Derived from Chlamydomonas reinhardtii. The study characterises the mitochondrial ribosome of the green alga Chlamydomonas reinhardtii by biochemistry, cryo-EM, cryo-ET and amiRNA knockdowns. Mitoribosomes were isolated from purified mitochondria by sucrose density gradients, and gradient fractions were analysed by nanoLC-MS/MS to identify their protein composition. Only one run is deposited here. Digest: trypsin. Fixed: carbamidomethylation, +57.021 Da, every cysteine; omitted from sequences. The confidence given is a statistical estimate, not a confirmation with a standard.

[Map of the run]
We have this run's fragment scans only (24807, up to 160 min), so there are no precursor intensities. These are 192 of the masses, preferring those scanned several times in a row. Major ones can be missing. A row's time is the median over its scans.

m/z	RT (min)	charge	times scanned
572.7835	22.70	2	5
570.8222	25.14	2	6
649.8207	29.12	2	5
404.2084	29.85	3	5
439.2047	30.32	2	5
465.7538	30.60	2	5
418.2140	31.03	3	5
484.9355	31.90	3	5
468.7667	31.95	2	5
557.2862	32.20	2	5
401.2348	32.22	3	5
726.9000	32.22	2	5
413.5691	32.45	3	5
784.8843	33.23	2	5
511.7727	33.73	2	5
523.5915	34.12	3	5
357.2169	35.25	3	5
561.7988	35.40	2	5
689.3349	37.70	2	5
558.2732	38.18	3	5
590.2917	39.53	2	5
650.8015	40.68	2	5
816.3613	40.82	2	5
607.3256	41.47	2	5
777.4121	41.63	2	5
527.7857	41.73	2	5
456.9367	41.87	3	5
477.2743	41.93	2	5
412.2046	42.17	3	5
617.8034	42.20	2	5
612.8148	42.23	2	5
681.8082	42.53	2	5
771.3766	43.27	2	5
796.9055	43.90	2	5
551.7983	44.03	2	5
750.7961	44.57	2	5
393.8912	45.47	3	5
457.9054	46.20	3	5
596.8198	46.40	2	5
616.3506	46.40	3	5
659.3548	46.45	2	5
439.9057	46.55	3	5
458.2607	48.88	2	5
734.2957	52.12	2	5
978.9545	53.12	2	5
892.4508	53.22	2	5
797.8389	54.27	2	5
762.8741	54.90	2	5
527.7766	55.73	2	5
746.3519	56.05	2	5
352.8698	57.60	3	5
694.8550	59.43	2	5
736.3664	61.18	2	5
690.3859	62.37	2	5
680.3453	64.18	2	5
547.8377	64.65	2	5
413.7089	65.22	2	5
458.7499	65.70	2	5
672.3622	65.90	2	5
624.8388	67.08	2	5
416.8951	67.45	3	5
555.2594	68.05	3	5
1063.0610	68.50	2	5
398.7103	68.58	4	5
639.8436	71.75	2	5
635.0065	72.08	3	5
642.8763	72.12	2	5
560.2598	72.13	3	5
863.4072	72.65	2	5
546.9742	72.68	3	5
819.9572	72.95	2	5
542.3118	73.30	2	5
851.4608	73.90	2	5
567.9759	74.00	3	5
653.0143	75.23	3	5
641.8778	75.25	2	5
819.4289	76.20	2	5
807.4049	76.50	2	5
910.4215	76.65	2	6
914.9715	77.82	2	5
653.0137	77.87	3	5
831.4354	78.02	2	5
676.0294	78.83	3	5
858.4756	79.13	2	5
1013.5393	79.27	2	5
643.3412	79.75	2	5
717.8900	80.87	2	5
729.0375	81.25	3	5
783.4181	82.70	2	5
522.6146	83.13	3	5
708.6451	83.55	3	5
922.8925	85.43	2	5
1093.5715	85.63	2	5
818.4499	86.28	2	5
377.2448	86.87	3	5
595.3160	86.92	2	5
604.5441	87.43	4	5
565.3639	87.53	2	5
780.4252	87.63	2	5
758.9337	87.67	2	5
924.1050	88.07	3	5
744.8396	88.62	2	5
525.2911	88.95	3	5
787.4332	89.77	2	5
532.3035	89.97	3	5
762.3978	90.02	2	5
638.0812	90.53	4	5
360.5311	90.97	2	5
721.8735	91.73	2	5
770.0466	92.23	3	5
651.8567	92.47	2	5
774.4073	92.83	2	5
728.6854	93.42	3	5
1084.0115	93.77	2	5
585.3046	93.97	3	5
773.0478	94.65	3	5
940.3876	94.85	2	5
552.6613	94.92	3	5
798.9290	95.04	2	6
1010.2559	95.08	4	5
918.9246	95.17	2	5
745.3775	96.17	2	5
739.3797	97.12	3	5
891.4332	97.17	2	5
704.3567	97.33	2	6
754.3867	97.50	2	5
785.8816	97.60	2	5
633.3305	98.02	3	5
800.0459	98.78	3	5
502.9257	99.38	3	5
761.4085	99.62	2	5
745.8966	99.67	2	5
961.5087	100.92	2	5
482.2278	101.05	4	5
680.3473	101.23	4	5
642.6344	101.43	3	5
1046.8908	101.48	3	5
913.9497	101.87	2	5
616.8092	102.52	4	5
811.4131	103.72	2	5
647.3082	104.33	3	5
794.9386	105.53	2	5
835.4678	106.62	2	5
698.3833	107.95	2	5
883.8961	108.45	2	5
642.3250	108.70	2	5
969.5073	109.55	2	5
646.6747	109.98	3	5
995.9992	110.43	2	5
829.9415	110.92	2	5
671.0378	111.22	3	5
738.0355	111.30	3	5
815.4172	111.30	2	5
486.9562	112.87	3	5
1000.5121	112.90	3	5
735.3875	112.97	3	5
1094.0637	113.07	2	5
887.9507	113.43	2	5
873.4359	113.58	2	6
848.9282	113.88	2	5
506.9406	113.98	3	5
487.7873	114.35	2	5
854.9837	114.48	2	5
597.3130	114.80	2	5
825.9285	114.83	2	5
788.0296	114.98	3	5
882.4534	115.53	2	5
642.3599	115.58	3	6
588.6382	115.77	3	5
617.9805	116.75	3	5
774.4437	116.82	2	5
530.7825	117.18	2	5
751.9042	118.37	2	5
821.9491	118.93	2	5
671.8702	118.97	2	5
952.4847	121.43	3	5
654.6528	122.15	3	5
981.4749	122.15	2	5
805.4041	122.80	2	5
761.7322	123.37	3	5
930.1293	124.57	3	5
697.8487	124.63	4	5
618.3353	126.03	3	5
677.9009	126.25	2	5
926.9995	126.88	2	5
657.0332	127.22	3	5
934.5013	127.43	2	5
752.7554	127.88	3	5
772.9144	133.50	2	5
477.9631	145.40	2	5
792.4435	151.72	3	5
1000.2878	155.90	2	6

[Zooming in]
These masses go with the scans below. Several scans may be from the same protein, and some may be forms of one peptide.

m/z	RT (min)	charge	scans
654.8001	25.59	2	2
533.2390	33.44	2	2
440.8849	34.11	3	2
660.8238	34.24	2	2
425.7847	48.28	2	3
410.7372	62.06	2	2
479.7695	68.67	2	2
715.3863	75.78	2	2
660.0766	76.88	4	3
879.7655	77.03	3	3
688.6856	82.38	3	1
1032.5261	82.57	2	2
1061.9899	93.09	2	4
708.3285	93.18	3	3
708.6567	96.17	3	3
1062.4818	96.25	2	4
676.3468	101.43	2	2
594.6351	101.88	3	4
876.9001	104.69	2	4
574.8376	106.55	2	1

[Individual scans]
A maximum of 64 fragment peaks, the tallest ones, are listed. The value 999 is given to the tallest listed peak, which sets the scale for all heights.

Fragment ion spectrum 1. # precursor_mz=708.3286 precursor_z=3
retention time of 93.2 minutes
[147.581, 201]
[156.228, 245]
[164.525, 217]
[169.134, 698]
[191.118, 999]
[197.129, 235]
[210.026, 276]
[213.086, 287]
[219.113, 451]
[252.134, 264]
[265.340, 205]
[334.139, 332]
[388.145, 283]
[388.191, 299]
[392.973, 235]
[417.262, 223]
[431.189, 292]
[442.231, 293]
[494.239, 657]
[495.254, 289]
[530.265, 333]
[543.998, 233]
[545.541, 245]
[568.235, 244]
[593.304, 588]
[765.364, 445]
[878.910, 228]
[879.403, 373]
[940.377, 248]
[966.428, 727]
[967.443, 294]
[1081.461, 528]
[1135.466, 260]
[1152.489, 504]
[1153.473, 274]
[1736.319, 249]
Leading candidate: AFDPVPATTAADSNGDVSTMR (very strong, 99%)
Peak identities: 191.118 is a2; 966.428 is y9; 169.134 is int(PV-28); 494.239 is y4; 593.304 is y5; 1081.461 is y10; 1152.489 is y11; 219.113 is b2; 765.364 is y7; 879.403 is y8; 530.265 is b5; 334.139 is b3; 442.231 is int(PATTA); 431.189 is b4; 213.086 is int(DP); 388.145 is int(ADSN); 1135.466 is y11-17; 568.235 is y11-17^2; 197.129 is int(PV)

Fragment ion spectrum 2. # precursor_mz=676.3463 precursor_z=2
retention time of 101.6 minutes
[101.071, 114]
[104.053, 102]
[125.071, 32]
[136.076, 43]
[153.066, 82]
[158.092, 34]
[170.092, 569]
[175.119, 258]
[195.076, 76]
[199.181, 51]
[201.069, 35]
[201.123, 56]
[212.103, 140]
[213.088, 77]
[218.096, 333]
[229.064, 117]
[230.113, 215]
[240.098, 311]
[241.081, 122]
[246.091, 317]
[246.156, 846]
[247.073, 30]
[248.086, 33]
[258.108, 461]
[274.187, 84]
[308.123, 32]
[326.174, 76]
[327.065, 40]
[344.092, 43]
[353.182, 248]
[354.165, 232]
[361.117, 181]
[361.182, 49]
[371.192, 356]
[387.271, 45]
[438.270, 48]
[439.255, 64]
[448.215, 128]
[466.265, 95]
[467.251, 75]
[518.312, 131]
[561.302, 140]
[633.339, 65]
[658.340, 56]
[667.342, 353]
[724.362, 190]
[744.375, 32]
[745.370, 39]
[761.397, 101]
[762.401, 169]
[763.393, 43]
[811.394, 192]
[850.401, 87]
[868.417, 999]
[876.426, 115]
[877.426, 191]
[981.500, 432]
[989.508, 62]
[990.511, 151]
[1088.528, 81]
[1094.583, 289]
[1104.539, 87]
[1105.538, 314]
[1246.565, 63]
Leading candidate: QELLGSYLSDAR (very strong, 99%)
Peak identities: 868.417 is y8; 246.156 is y2; 258.108 is b2; 981.500 is y9; 371.192 is b3; 667.342 is prec-18^2; 240.098 is b2-18; 1094.583 is y10; 175.119 is y1; 353.182 is b3-18; 354.165 is b3-17; 230.113 is a2; 811.394 is y7; 724.362 is y6; 561.302 is y5; 448.215 is y4; 241.081 is b2-17; 101.071 is a1; 466.265 is b4-18; 850.401 is y8-18; 1088.528 is b10-18; 467.251 is b4-17; 201.123 is int(LS); 361.182 is y3; 136.076 is Y immonium; 158.092 is y1-17; 308.123 is int(GSY)
Further peaks fit a co-eluting peptide: NMDLDQDMLVR (2+), giving 246.091 is b2; 274.187 is y2; 361.117 is b3; 387.271 is y3; 518.312 is y4; 633.339 is y5; 761.397 is y6; 876.426 is y7; 989.508 is y8; 1104.539 is y9

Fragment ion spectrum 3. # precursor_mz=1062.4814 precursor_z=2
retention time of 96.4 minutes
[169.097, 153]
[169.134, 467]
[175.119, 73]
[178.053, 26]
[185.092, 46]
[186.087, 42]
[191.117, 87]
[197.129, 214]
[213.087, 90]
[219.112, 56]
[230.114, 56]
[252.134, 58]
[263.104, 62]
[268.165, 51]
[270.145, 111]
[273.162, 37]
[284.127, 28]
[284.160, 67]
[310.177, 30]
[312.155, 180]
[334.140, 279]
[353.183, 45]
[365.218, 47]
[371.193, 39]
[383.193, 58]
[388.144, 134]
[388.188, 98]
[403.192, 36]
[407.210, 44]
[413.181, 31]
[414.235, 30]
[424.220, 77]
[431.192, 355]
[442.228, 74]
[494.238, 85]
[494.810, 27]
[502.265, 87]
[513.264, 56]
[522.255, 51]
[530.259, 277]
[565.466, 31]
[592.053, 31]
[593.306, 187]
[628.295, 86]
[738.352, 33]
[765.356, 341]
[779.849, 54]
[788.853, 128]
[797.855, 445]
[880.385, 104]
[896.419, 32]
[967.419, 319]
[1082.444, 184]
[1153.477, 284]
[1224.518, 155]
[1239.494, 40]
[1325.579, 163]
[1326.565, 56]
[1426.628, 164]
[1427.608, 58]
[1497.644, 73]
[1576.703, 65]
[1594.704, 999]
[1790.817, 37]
Against scan 1, this peptide measures about 0.98 Da heavier. Shared peaks include that scan's b2, b3, b4, b5, y4, y5 and y7. Shifted by that mass: scan 1's y8 to 880.385, y9 to 967.419, y10 to 1082.444, y11 to 1153.477.
Leading candidate: AFDPVPATTAADSN(deam)GDVSTMR (very strong, 99%)
Peak identities: 1594.704 is y16; 169.134 is int(PV-28); 797.855 is y16^2; 431.192 is b4; 765.356 is y7; 967.419 is y9; 1153.477 is y11; 334.140 is b3; 530.259 is b5; 197.129 is int(PV); 593.306 is y5; 1082.444 is y10; 312.155 is int(DPV); 1426.628 is y14; 1325.579 is y13; 1224.518 is y12; 169.097 is int(PA); 788.853 is y16-18^2; 270.145 is int(PAT); 880.385 is y8; 213.087 is int(DP); 191.117 is a2; 502.265 is a5; 494.238 is y4; 442.228 is int(PATTA); 1497.644 is y15; 175.119 is y1; 1576.703 is y16-18; 263.104 is int(FD); 252.134 is int(PAT-18); 513.264 is int(PATTAA); 219.112 is b2; 268.165 is int(VPA); 365.218 is int(PVPA); 185.092 is int(DP-28); 407.210 is y3; 371.193 is int(PATT); 1790.817 is y18; 413.181 is b4-18

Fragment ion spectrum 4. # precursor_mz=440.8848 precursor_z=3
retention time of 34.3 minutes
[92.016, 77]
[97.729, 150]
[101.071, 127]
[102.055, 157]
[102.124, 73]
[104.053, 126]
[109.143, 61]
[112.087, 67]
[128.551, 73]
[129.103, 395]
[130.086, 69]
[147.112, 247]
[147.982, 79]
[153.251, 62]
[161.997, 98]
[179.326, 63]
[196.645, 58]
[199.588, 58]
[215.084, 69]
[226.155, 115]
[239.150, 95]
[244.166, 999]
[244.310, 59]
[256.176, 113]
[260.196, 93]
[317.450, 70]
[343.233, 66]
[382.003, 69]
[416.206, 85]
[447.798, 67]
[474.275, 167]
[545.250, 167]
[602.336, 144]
Leading candidate: VRCESSGAMVPK (very strong, 99%)
Peak identities: 244.166 is y2; 129.103 is y1-18; 147.112 is y1; 474.275 is y4; 545.250 is b4; 102.055 is E immonium; 602.336 is y6; 104.053 is M immonium; 226.155 is y2-18; 256.176 is b2; 239.150 is b2-17; 416.206 is b3; 130.086 is y1-17; 112.087 is R-17 immonium; 343.233 is y3

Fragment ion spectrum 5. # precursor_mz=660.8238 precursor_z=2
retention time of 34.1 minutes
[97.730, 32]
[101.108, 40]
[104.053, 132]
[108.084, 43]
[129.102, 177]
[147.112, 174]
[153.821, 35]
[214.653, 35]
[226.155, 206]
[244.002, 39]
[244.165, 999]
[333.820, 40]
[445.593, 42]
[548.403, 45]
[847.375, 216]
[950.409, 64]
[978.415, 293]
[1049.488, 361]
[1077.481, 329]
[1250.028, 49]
Leading candidate: VRCESSGAMVPK (strong, 90%)
Peak identities: 244.165 is y2; 1049.488 is a10; 1077.481 is b10; 978.415 is b9; 847.375 is b8; 226.155 is y2-18; 129.102 is y1-18; 147.112 is y1; 104.053 is M immonium; 101.108 is K immonium

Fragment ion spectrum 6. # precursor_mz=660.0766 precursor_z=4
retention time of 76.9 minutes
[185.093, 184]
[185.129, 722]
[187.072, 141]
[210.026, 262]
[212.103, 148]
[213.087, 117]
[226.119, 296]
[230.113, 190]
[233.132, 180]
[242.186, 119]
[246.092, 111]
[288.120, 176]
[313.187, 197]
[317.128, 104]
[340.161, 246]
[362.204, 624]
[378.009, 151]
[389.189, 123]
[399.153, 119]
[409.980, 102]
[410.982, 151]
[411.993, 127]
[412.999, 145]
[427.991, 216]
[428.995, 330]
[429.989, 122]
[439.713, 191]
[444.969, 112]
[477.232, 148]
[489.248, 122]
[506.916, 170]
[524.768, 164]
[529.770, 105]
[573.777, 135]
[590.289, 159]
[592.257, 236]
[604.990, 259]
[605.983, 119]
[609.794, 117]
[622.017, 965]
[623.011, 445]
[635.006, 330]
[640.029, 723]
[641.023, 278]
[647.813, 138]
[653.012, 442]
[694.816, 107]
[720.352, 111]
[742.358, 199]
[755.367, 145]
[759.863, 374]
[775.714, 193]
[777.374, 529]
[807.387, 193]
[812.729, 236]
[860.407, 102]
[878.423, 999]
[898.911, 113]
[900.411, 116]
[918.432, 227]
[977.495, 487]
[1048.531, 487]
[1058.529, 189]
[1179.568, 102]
Leading candidate: ALQTGELKDYPQNMAVTGKDDAGSK (very strong, 99%)
Peak identities: 878.423 is y9; 185.129 is b2; 362.204 is y4; 777.374 is y8; 1048.531 is y11; 977.495 is y10; 759.863 is y15^2; 226.119 is int(PQ); 340.161 is int(PQN); 592.257 is y6; 313.187 is b3; 775.714 is y22^3; 439.713 is y9^2; 230.113 is y5-18^2; 288.120 is y6-17^2; 506.916 is y15^3; 524.768 is y11^2; 590.289 is y12^2; 477.232 is y5; 187.072 is int(GE); 389.189 is y8^2; 489.248 is y10^2; 242.186 is int(LK); 898.911 is y17^2; 246.092 is int(NM); 720.352 is y7; 317.128 is int(NMA); 1179.568 is y12; 860.407 is y9-18

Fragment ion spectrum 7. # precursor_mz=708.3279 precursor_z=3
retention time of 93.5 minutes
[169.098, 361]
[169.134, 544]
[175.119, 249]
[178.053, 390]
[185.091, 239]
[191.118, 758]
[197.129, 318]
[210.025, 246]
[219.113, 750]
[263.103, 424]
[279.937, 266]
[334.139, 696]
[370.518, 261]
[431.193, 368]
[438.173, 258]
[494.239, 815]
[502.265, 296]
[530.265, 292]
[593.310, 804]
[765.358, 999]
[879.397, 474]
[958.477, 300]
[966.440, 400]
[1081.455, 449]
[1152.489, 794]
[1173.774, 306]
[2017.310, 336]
The same precursor as scan 1 and at about the same time. The peaks in common include scan 1's b5, y4, y5, y7, y8, y9, y10 and y11.
Leading candidate: AFDPVPATTAADSNGDVSTMR (very strong, 99%)
Peak identities: 765.358 is y7; 494.239 is y4; 593.310 is y5; 1152.489 is y11; 191.118 is a2; 219.113 is b2; 334.139 is b3; 169.134 is int(PV-28); 879.397 is y8; 1081.455 is y10; 263.103 is int(FD); 966.440 is y9; 431.193 is b4; 169.098 is int(PA); 197.129 is int(PV); 502.265 is a5; 530.265 is b5; 175.119 is y1

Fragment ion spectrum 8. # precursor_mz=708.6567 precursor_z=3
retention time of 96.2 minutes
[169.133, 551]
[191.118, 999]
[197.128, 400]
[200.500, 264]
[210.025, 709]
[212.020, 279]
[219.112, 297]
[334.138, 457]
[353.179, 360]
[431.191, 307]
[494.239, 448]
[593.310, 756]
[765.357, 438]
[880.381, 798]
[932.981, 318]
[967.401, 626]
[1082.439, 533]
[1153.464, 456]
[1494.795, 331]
Same neutral mass as scan 3, at another charge and at about the same time. Recurring here: scan 3's b4, y4, y5, y7, y8, y9, y10 and y11.
Leading candidate: AFDPVPATTAADSN(deam)GDVSTMR (very strong, 99%)
Peak identities: 191.118 is a2; 880.381 is y8; 593.310 is y5; 967.401 is y9; 169.133 is int(PV-28); 1082.439 is y10; 334.138 is b3; 1153.464 is y11; 494.239 is y4; 765.357 is y7; 197.128 is int(PV); 431.191 is b4; 219.112 is b2

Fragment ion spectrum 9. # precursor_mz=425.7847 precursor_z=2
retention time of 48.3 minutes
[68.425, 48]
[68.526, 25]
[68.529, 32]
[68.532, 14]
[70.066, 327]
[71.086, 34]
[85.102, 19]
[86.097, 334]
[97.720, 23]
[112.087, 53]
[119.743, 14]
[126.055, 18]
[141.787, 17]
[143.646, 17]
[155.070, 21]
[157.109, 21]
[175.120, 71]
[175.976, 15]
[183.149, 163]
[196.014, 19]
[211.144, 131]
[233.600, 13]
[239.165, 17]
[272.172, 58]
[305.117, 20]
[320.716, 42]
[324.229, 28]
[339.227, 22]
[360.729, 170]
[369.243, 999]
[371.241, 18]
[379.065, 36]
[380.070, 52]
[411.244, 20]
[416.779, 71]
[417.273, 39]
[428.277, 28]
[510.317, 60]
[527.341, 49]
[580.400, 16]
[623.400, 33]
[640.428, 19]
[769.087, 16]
Leading candidate: LPLVRPR (strong, 95%)
Peak identities: 369.243 is y6^2; 86.097 is L/I immonium; 70.066 is P immonium; 360.729 is y6-17^2; 183.149 is a2; 211.144 is b2; 175.120 is y1; 416.779 is prec-18^2; 510.317 is y4-17; 272.172 is y2; 112.087 is R-17 immonium; 527.341 is y4; 320.716 is y5^2; 417.273 is prec-17^2; 623.400 is y5-17; 428.277 is y3; 324.229 is b3; 157.109 is y1-18; 411.244 is y3-17; 640.428 is y5

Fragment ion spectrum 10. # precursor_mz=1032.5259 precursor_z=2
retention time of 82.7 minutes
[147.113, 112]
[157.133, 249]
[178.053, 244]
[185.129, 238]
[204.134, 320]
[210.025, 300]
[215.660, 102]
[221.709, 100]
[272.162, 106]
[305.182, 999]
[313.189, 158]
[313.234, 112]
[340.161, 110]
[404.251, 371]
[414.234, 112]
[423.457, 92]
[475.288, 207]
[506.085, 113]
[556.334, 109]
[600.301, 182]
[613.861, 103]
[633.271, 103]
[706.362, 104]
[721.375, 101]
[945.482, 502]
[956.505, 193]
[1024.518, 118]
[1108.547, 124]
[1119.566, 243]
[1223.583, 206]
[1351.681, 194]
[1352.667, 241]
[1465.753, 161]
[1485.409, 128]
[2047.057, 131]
Compared with scan 6, the neutral mass is about 573.24 Da lighter. The peaks in common include that scan's b2 and b3. Moved by the same mass: that scan's y7 to 147.113 (y1 here), y8 to 204.134 (y2 here), y9 to 305.182 (y3 here), y10 to 404.251 (y4 here), y11 to 475.288 (y5 here).
Leading candidate: ALQTGELKDYPQNMAVTGK (very strong, 99%)
Peak identities: 305.182 is y3; 945.482 is y9; 404.251 is y4; 204.134 is y2; 157.133 is a2; 1119.566 is b10; 185.129 is b2; 475.288 is y5; 1223.583 is y11; 1351.681 is y12; 956.505 is b9; 600.301 is b6; 313.189 is b3; 1108.547 is y10; 414.234 is b4; 147.113 is y1; 340.161 is int(PQN); 272.162 is int(AVT)

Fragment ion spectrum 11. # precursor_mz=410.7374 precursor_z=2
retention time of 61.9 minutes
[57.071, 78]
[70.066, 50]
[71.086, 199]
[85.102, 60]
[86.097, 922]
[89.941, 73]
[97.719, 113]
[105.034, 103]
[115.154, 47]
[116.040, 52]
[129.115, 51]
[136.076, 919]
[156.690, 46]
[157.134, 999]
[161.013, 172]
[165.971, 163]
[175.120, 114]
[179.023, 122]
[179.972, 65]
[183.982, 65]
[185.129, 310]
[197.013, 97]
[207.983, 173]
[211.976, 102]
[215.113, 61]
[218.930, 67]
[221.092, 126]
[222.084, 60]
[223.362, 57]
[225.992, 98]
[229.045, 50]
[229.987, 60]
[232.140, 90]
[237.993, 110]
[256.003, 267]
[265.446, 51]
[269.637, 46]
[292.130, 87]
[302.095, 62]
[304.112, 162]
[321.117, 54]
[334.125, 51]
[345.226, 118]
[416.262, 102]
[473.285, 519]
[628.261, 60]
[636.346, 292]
Leading candidate: ALYGAIGR (very strong, 99%)
Peak identities: 157.134 is a2; 86.097 is L/I immonium; 136.076 is Y immonium; 473.285 is y5; 185.129 is b2; 636.346 is y6; 221.092 is int(YG); 345.226 is y3; 175.120 is y1; 416.262 is y4; 232.140 is y2; 292.130 is int(YGA); 215.113 is y2-17; 129.115 is R immonium

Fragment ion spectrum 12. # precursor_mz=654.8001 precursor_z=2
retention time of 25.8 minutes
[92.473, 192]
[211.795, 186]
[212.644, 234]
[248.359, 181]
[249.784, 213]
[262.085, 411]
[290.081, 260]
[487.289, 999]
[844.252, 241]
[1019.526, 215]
Leading candidate: CESSGAMVPKDK (weak, 60%)
Peak identities: 487.289 is y4; 262.085 is a2; 290.081 is b2; 1019.526 is y10

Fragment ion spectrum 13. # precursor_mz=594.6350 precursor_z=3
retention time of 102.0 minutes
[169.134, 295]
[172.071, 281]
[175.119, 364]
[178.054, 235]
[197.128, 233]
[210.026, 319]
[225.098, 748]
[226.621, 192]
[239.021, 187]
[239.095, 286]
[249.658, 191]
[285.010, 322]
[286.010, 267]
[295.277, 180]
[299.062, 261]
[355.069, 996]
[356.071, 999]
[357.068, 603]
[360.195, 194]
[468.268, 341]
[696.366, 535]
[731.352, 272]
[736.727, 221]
Leading candidate: SHPVYFIGNAPMGHVR (strong, 90%)
Peak identities: 225.098 is b2; 696.366 is y6; 175.119 is y1; 468.268 is y4; 731.352 is b6; 360.195 is int(PVY)

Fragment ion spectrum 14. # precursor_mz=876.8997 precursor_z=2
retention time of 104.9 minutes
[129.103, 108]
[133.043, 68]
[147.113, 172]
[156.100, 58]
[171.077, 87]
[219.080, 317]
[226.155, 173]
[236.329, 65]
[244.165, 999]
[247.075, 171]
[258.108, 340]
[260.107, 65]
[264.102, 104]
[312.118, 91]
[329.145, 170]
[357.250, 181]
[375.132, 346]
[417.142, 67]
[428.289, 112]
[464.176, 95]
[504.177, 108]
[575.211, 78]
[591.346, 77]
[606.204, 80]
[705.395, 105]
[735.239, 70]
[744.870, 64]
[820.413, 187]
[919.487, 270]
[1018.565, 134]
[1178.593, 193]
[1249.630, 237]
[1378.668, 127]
Leading candidate: DMQEACVVDNYALPK (very strong, 99%)
Peak identities: 244.165 is y2; 375.132 is b3; 258.108 is int(QE); 219.080 is a2; 919.487 is y8; 1249.630 is y11; 1178.593 is y10; 820.413 is y7; 357.250 is y3; 226.155 is y2-18; 147.113 is y1; 247.075 is b2; 329.145 is int(QEA); 1018.565 is y9; 1378.668 is y12; 428.289 is y4; 504.177 is b4; 129.103 is y1-18; 705.395 is y6; 464.176 is int(DNYA); 575.211 is b5; 591.346 is y5; 735.239 is b6; 133.043 is C(cam) immonium; 260.107 is int(MQ); 744.870 is y13-18^2

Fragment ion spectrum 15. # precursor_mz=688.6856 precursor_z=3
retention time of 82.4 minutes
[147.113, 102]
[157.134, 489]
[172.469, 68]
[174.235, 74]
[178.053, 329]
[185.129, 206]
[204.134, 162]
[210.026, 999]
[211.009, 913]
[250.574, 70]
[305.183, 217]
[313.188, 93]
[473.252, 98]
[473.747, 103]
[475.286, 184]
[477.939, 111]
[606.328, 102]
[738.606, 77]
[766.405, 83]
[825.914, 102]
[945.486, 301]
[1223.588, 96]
The same neutral mass as scan 10, at another charge and at about the same time. The peaks in common include that scan's b2, b3, y1, y2, y3, y5, y9 and y11.
Leading candidate: ALQTGELKDYPQNMAVTGK (very strong, 99%)
Peak identities: 157.134 is a2; 945.486 is y9; 305.183 is y3; 185.129 is b2; 475.286 is y5; 204.134 is y2; 147.113 is y1; 606.328 is y6; 825.914 is y15^2; 473.252 is y9^2; 1223.588 is y11; 313.188 is b3

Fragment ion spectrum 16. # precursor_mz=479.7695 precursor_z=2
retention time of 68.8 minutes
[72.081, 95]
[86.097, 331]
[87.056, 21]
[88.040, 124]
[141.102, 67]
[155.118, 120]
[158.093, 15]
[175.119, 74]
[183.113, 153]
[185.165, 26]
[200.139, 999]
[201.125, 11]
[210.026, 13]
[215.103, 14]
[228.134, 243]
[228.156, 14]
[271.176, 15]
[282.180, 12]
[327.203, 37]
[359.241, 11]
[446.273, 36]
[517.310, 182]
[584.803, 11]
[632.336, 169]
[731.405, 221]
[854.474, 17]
Leading candidate: NIVDASALR (very strong, 99%)
Peak identities: 200.139 is a2; 86.097 is L/I immonium; 228.134 is b2; 731.405 is y7; 517.310 is y5; 632.336 is y6; 88.040 is D immonium; 72.081 is V immonium; 175.119 is y1; 327.203 is b3; 446.273 is y4; 87.056 is a1; 271.176 is y2-17; 158.093 is y1-17; 215.103 is int(VD); 359.241 is y3

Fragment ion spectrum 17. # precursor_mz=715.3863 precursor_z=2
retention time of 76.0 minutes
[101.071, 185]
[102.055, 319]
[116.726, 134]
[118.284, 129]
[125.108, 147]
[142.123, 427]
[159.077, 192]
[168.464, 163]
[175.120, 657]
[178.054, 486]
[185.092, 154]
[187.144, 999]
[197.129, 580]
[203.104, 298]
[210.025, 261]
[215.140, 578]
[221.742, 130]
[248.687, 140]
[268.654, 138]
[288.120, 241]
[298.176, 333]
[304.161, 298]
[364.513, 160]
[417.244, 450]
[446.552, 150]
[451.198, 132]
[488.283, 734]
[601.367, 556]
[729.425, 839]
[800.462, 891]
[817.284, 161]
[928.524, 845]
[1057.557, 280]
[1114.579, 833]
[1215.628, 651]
Leading candidate: LTTGEQAQLALER (very strong, 99%)
Peak identities: 187.144 is a2; 800.462 is y7; 928.524 is y8; 729.425 is y6; 1114.579 is y10; 488.283 is y4; 175.120 is y1; 1215.628 is y11; 197.129 is b2-18; 215.140 is b2; 601.367 is y5; 417.244 is y3; 298.176 is b3-18; 102.055 is E immonium; 203.104 is int(TT); 304.161 is y2; 1057.557 is y9; 288.120 is int(TGE); 159.077 is int(TG); 101.071 is Q immonium; 185.092 is int(TT-18)

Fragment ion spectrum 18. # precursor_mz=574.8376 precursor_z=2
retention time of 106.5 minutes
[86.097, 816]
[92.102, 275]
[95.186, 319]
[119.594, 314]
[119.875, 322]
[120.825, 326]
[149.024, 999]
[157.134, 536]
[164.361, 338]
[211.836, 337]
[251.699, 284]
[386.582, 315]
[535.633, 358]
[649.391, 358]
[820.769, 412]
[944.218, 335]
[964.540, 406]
Leading candidate: LADSLYLVVR (weak, 60%)
Peak identities: 86.097 is L/I immonium; 157.134 is a2; 964.540 is y8; 649.391 is y5

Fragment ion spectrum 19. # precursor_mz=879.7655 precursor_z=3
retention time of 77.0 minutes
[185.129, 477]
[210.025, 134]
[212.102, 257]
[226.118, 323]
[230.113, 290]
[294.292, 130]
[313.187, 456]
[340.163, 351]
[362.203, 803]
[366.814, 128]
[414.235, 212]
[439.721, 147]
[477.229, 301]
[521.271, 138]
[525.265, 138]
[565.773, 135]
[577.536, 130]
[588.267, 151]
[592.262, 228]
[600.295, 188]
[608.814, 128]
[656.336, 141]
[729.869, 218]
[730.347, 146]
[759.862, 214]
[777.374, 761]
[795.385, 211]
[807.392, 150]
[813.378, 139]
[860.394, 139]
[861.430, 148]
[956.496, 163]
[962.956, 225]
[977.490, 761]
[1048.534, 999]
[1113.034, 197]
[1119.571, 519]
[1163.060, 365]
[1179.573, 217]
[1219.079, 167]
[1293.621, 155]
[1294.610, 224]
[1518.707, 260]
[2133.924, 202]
Same neutral mass as scan 6, at another charge and at about the same time. Recurring here: that scan's y5, y6, y8, y9^2, y10, y11, y12 and y15^2.
Leading candidate: ALQTGELKDYPQNMAVTGKDDAGSK (very strong, 99%)
Peak identities: 1048.534 is y11; 362.203 is y4; 977.490 is y10; 777.374 is y8; 1119.571 is b10; 185.129 is b2; 313.187 is b3; 1163.060 is y22^2; 340.163 is int(PQN); 226.118 is int(PQ); 477.229 is y5; 230.113 is y5-18^2; 1518.707 is y15; 592.262 is y6; 962.956 is y18^2; 729.869 is b13^2; 1179.573 is y12; 759.862 is y15^2; 414.235 is b4; 795.385 is b14^2; 600.295 is b6; 956.496 is b9; 1293.621 is y13; 439.721 is y9^2; 608.814 is b11^2

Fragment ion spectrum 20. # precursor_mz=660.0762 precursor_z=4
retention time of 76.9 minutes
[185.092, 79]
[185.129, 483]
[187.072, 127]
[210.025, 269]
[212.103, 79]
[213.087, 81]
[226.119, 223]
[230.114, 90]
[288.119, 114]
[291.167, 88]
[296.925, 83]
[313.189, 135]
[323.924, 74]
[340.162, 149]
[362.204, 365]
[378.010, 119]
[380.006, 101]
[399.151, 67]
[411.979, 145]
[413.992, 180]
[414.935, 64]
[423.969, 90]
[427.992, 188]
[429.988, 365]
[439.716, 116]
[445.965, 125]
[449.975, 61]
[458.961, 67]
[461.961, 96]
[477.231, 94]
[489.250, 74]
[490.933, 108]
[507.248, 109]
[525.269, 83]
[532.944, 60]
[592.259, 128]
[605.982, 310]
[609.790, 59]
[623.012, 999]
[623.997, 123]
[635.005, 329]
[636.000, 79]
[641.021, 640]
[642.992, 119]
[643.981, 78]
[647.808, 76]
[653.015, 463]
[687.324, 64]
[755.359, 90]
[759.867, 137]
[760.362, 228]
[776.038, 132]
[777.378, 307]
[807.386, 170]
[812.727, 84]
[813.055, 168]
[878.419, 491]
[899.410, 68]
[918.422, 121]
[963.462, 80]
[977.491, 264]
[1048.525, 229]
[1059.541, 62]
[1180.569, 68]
The same neutral mass as scan 19, at another charge and at about the same time. The peaks in common include that scan's y4, y5, y6, y8, y9^2, y10, y11 and y15^2.
Leading candidate: ALQTGELKDYPQNMAVTGKDDAGSK (strong, 90%)
Peak identities: 878.419 is y9; 185.129 is b2; 362.204 is y4; 777.378 is y8; 977.491 is y10; 1048.525 is y11; 760.362 is y15^2 13C; 340.162 is int(PQN); 759.867 is y15^2; 313.189 is b3; 592.259 is y6; 439.716 is y9^2; 288.119 is y6-17^2; 477.231 is y5; 230.114 is y5-18^2; 291.167 is y3; 489.250 is y10^2

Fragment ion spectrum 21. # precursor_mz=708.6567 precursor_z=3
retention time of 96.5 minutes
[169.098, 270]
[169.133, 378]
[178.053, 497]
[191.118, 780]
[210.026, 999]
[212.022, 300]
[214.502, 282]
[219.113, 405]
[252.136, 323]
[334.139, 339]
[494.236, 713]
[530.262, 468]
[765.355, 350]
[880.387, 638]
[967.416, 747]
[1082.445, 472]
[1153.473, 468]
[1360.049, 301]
Same precursor as scan 8 and at about the same time. Shared peaks include that scan's b2, b3, y4, y7, y8, y9, y10 and y11.
Leading candidate: AFDPVPATTAADSN(deam)GDVSTMR (strong, 90%)
Peak identities: 191.118 is a2; 967.416 is y9; 494.236 is y4; 880.387 is y8; 1082.445 is y10; 530.262 is b5; 1153.473 is y11; 219.113 is b2; 765.355 is y7; 334.139 is b3; 169.098 is int(PA)

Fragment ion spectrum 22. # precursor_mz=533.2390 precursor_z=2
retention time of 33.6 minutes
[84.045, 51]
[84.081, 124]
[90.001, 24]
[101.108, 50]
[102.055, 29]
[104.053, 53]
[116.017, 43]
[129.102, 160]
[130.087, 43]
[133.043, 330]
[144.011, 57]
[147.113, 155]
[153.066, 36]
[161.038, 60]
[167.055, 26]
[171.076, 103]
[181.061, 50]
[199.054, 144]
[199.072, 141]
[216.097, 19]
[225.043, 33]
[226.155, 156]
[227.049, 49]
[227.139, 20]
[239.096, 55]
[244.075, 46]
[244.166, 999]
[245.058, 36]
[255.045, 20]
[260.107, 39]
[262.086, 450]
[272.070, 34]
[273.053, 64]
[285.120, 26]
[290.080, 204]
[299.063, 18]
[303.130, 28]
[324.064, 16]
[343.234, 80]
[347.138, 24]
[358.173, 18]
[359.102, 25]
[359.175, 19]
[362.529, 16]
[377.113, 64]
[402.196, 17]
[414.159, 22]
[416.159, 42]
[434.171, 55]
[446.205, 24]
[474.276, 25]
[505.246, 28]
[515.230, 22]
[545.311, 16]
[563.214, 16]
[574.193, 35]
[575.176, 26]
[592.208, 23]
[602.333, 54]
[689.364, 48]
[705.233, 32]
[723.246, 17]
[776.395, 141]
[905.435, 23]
Compared with scan 4, the neutral mass is about 255.17 Da lighter. The peaks in common include scan 4's y1, y2, y3, y4 and y6. Moved by the same mass: scan 4's b4 to 290.080 (b2 here).
Leading candidate: CESSGAMVPK (very strong, 99%)
Peak identities: 244.166 is y2; 262.086 is a2; 133.043 is a1; 290.080 is b2; 129.102 is y1-18; 226.155 is y2-18; 147.113 is y1; 776.395 is y8; 84.081 is K-17 immonium; 343.234 is y3; 377.113 is b3; 602.333 is y6; 104.053 is M immonium; 84.045 is E-18 immonium; 101.108 is K immonium; 689.364 is y7; 130.087 is y1-17; 260.107 is int(GAM); 574.193 is b6-18; 272.070 is b2-18; 705.233 is b7-18; 102.055 is E immonium; 303.130 is int(SSGA); 474.276 is y4; 359.102 is b3-18; 347.138 is int(SGAM); 905.435 is y9; 592.208 is b6; 227.139 is y2-17; 359.175 is int(GAMV); 216.097 is int(SGA); 723.246 is b7; 545.311 is y5

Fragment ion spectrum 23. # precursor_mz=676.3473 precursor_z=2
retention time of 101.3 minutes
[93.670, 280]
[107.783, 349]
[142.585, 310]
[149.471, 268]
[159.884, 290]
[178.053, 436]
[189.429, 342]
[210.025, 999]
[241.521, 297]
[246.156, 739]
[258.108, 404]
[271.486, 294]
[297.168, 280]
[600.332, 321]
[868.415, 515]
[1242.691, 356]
Same precursor as scan 2 and at about the same time. Recurring here: that scan's b2, y2 and y8.
Leading candidate: QELLGSYLSDAR (strong, 90%)
Peak identities: 246.156 is y2; 868.415 is y8; 258.108 is b2

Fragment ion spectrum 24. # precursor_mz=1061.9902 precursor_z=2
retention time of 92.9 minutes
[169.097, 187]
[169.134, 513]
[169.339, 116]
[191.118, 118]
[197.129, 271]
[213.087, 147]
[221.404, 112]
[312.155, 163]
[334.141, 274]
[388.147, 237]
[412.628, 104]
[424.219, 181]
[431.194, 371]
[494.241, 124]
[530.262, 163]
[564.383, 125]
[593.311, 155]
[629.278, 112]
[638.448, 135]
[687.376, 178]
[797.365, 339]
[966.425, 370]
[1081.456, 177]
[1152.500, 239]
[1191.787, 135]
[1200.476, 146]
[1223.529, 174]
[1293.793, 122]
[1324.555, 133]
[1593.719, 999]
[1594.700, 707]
The same neutral mass as scan 1, at another charge and at about the same time. Shared peaks include that scan's b3, b4, b5, y4, y5, y9, y10 and y11.
Leading candidate: AFDPVPATTAADSNGDVSTMR (very strong, 99%)
Peak identities: 1593.719 is y16; 169.134 is int(PV-28); 431.194 is b4; 966.425 is y9; 797.365 is y16^2; 334.141 is b3; 197.129 is int(PV); 1152.500 is y11; 388.147 is int(ADSN); 169.097 is int(PA); 1081.456 is y10; 1223.529 is y12; 530.262 is b5; 312.155 is int(DPV); 593.311 is y5; 213.087 is int(DP); 494.241 is y4; 191.118 is a2

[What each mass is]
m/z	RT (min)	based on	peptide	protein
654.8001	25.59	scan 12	CESSGAMVPKDK (uncertain)	40S ribosomal protein S26 (A0A2K3CV04), if the peptide is right
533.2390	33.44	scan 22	CESSGAMVPK	40S ribosomal protein S26 (A0A2K3CV04)
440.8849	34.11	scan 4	VRCESSGAMVPK	40S ribosomal protein S26 (A0A2K3CV04)
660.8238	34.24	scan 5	VRCESSGAMVPK	40S ribosomal protein S26 (A0A2K3CV04)
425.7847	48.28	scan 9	LPLVRPR	Uncharacterized protein (A8IWI1)
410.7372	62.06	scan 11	ALYGAIGR	Uncharacterized protein (A8IWI1)
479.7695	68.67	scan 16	NIVDASALR	40S ribosomal protein S26 (A0A2K3CV04)
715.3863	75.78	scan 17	LTTGEQAQLALER	Uncharacterized protein (A8IWI1)
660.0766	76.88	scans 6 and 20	ALQTGELKDYPQNMAVTGKDDAGSK	Uncharacterized protein (A8IWI1)
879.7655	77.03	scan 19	ALQTGELKDYPQNMAVTGKDDAGSK	Uncharacterized protein (A8IWI1)
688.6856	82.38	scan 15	ALQTGELKDYPQNMAVTGK	Uncharacterized protein (A8IWI1)
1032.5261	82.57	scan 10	ALQTGELKDYPQNMAVTGK	Uncharacterized protein (A8IWI1)
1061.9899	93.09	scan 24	AFDPVPATTAADSNGDVSTMR	Uncharacterized protein (A8IWI1)
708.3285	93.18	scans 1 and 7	AFDPVPATTAADSNGDVSTMR	Uncharacterized protein (A8IWI1)
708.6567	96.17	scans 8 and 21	AFDPVPATTAADSN(deam)GDVSTMR	Uncharacterized protein (A8IWI1)
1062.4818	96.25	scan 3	AFDPVPATTAADSN(deam)GDVSTMR	Uncharacterized protein (A8IWI1)
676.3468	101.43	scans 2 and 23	QELLGSYLSDAR	Uncharacterized protein (A8IWI1)
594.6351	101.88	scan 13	SHPVYFIGNAPMGHVR	Uncharacterized protein (A8IWI1)
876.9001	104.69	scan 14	DMQEACVVDNYALPK	40S ribosomal protein S26 (A0A2K3CV04)
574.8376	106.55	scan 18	LADSLYLVVR (uncertain)	Uncharacterized protein (A8IWI1), if the peptide is right

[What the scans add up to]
- Scans 1, 2, 3, 6, 7, 8, 9, 10, 11, 13, 15, 17, 19, 20, 21, 23 and 24: 8 peptides of Uncharacterized protein (CHLRE_03g193550v5, A8IWI1). These scans cover residues 61-80, 83-107, 115-135, 179-202 and 239-250 of its 259 residues. Scan 18 may belong here too.
- Scans 4, 5, 14, 16 and 22: 4 peptides of 40S ribosomal protein S26 (CHLRE_16g682300v5, A0A2K3CV04). These scans cover residues 21-32 and 43-66 of its 112 residues. Scan 12 may belong here too.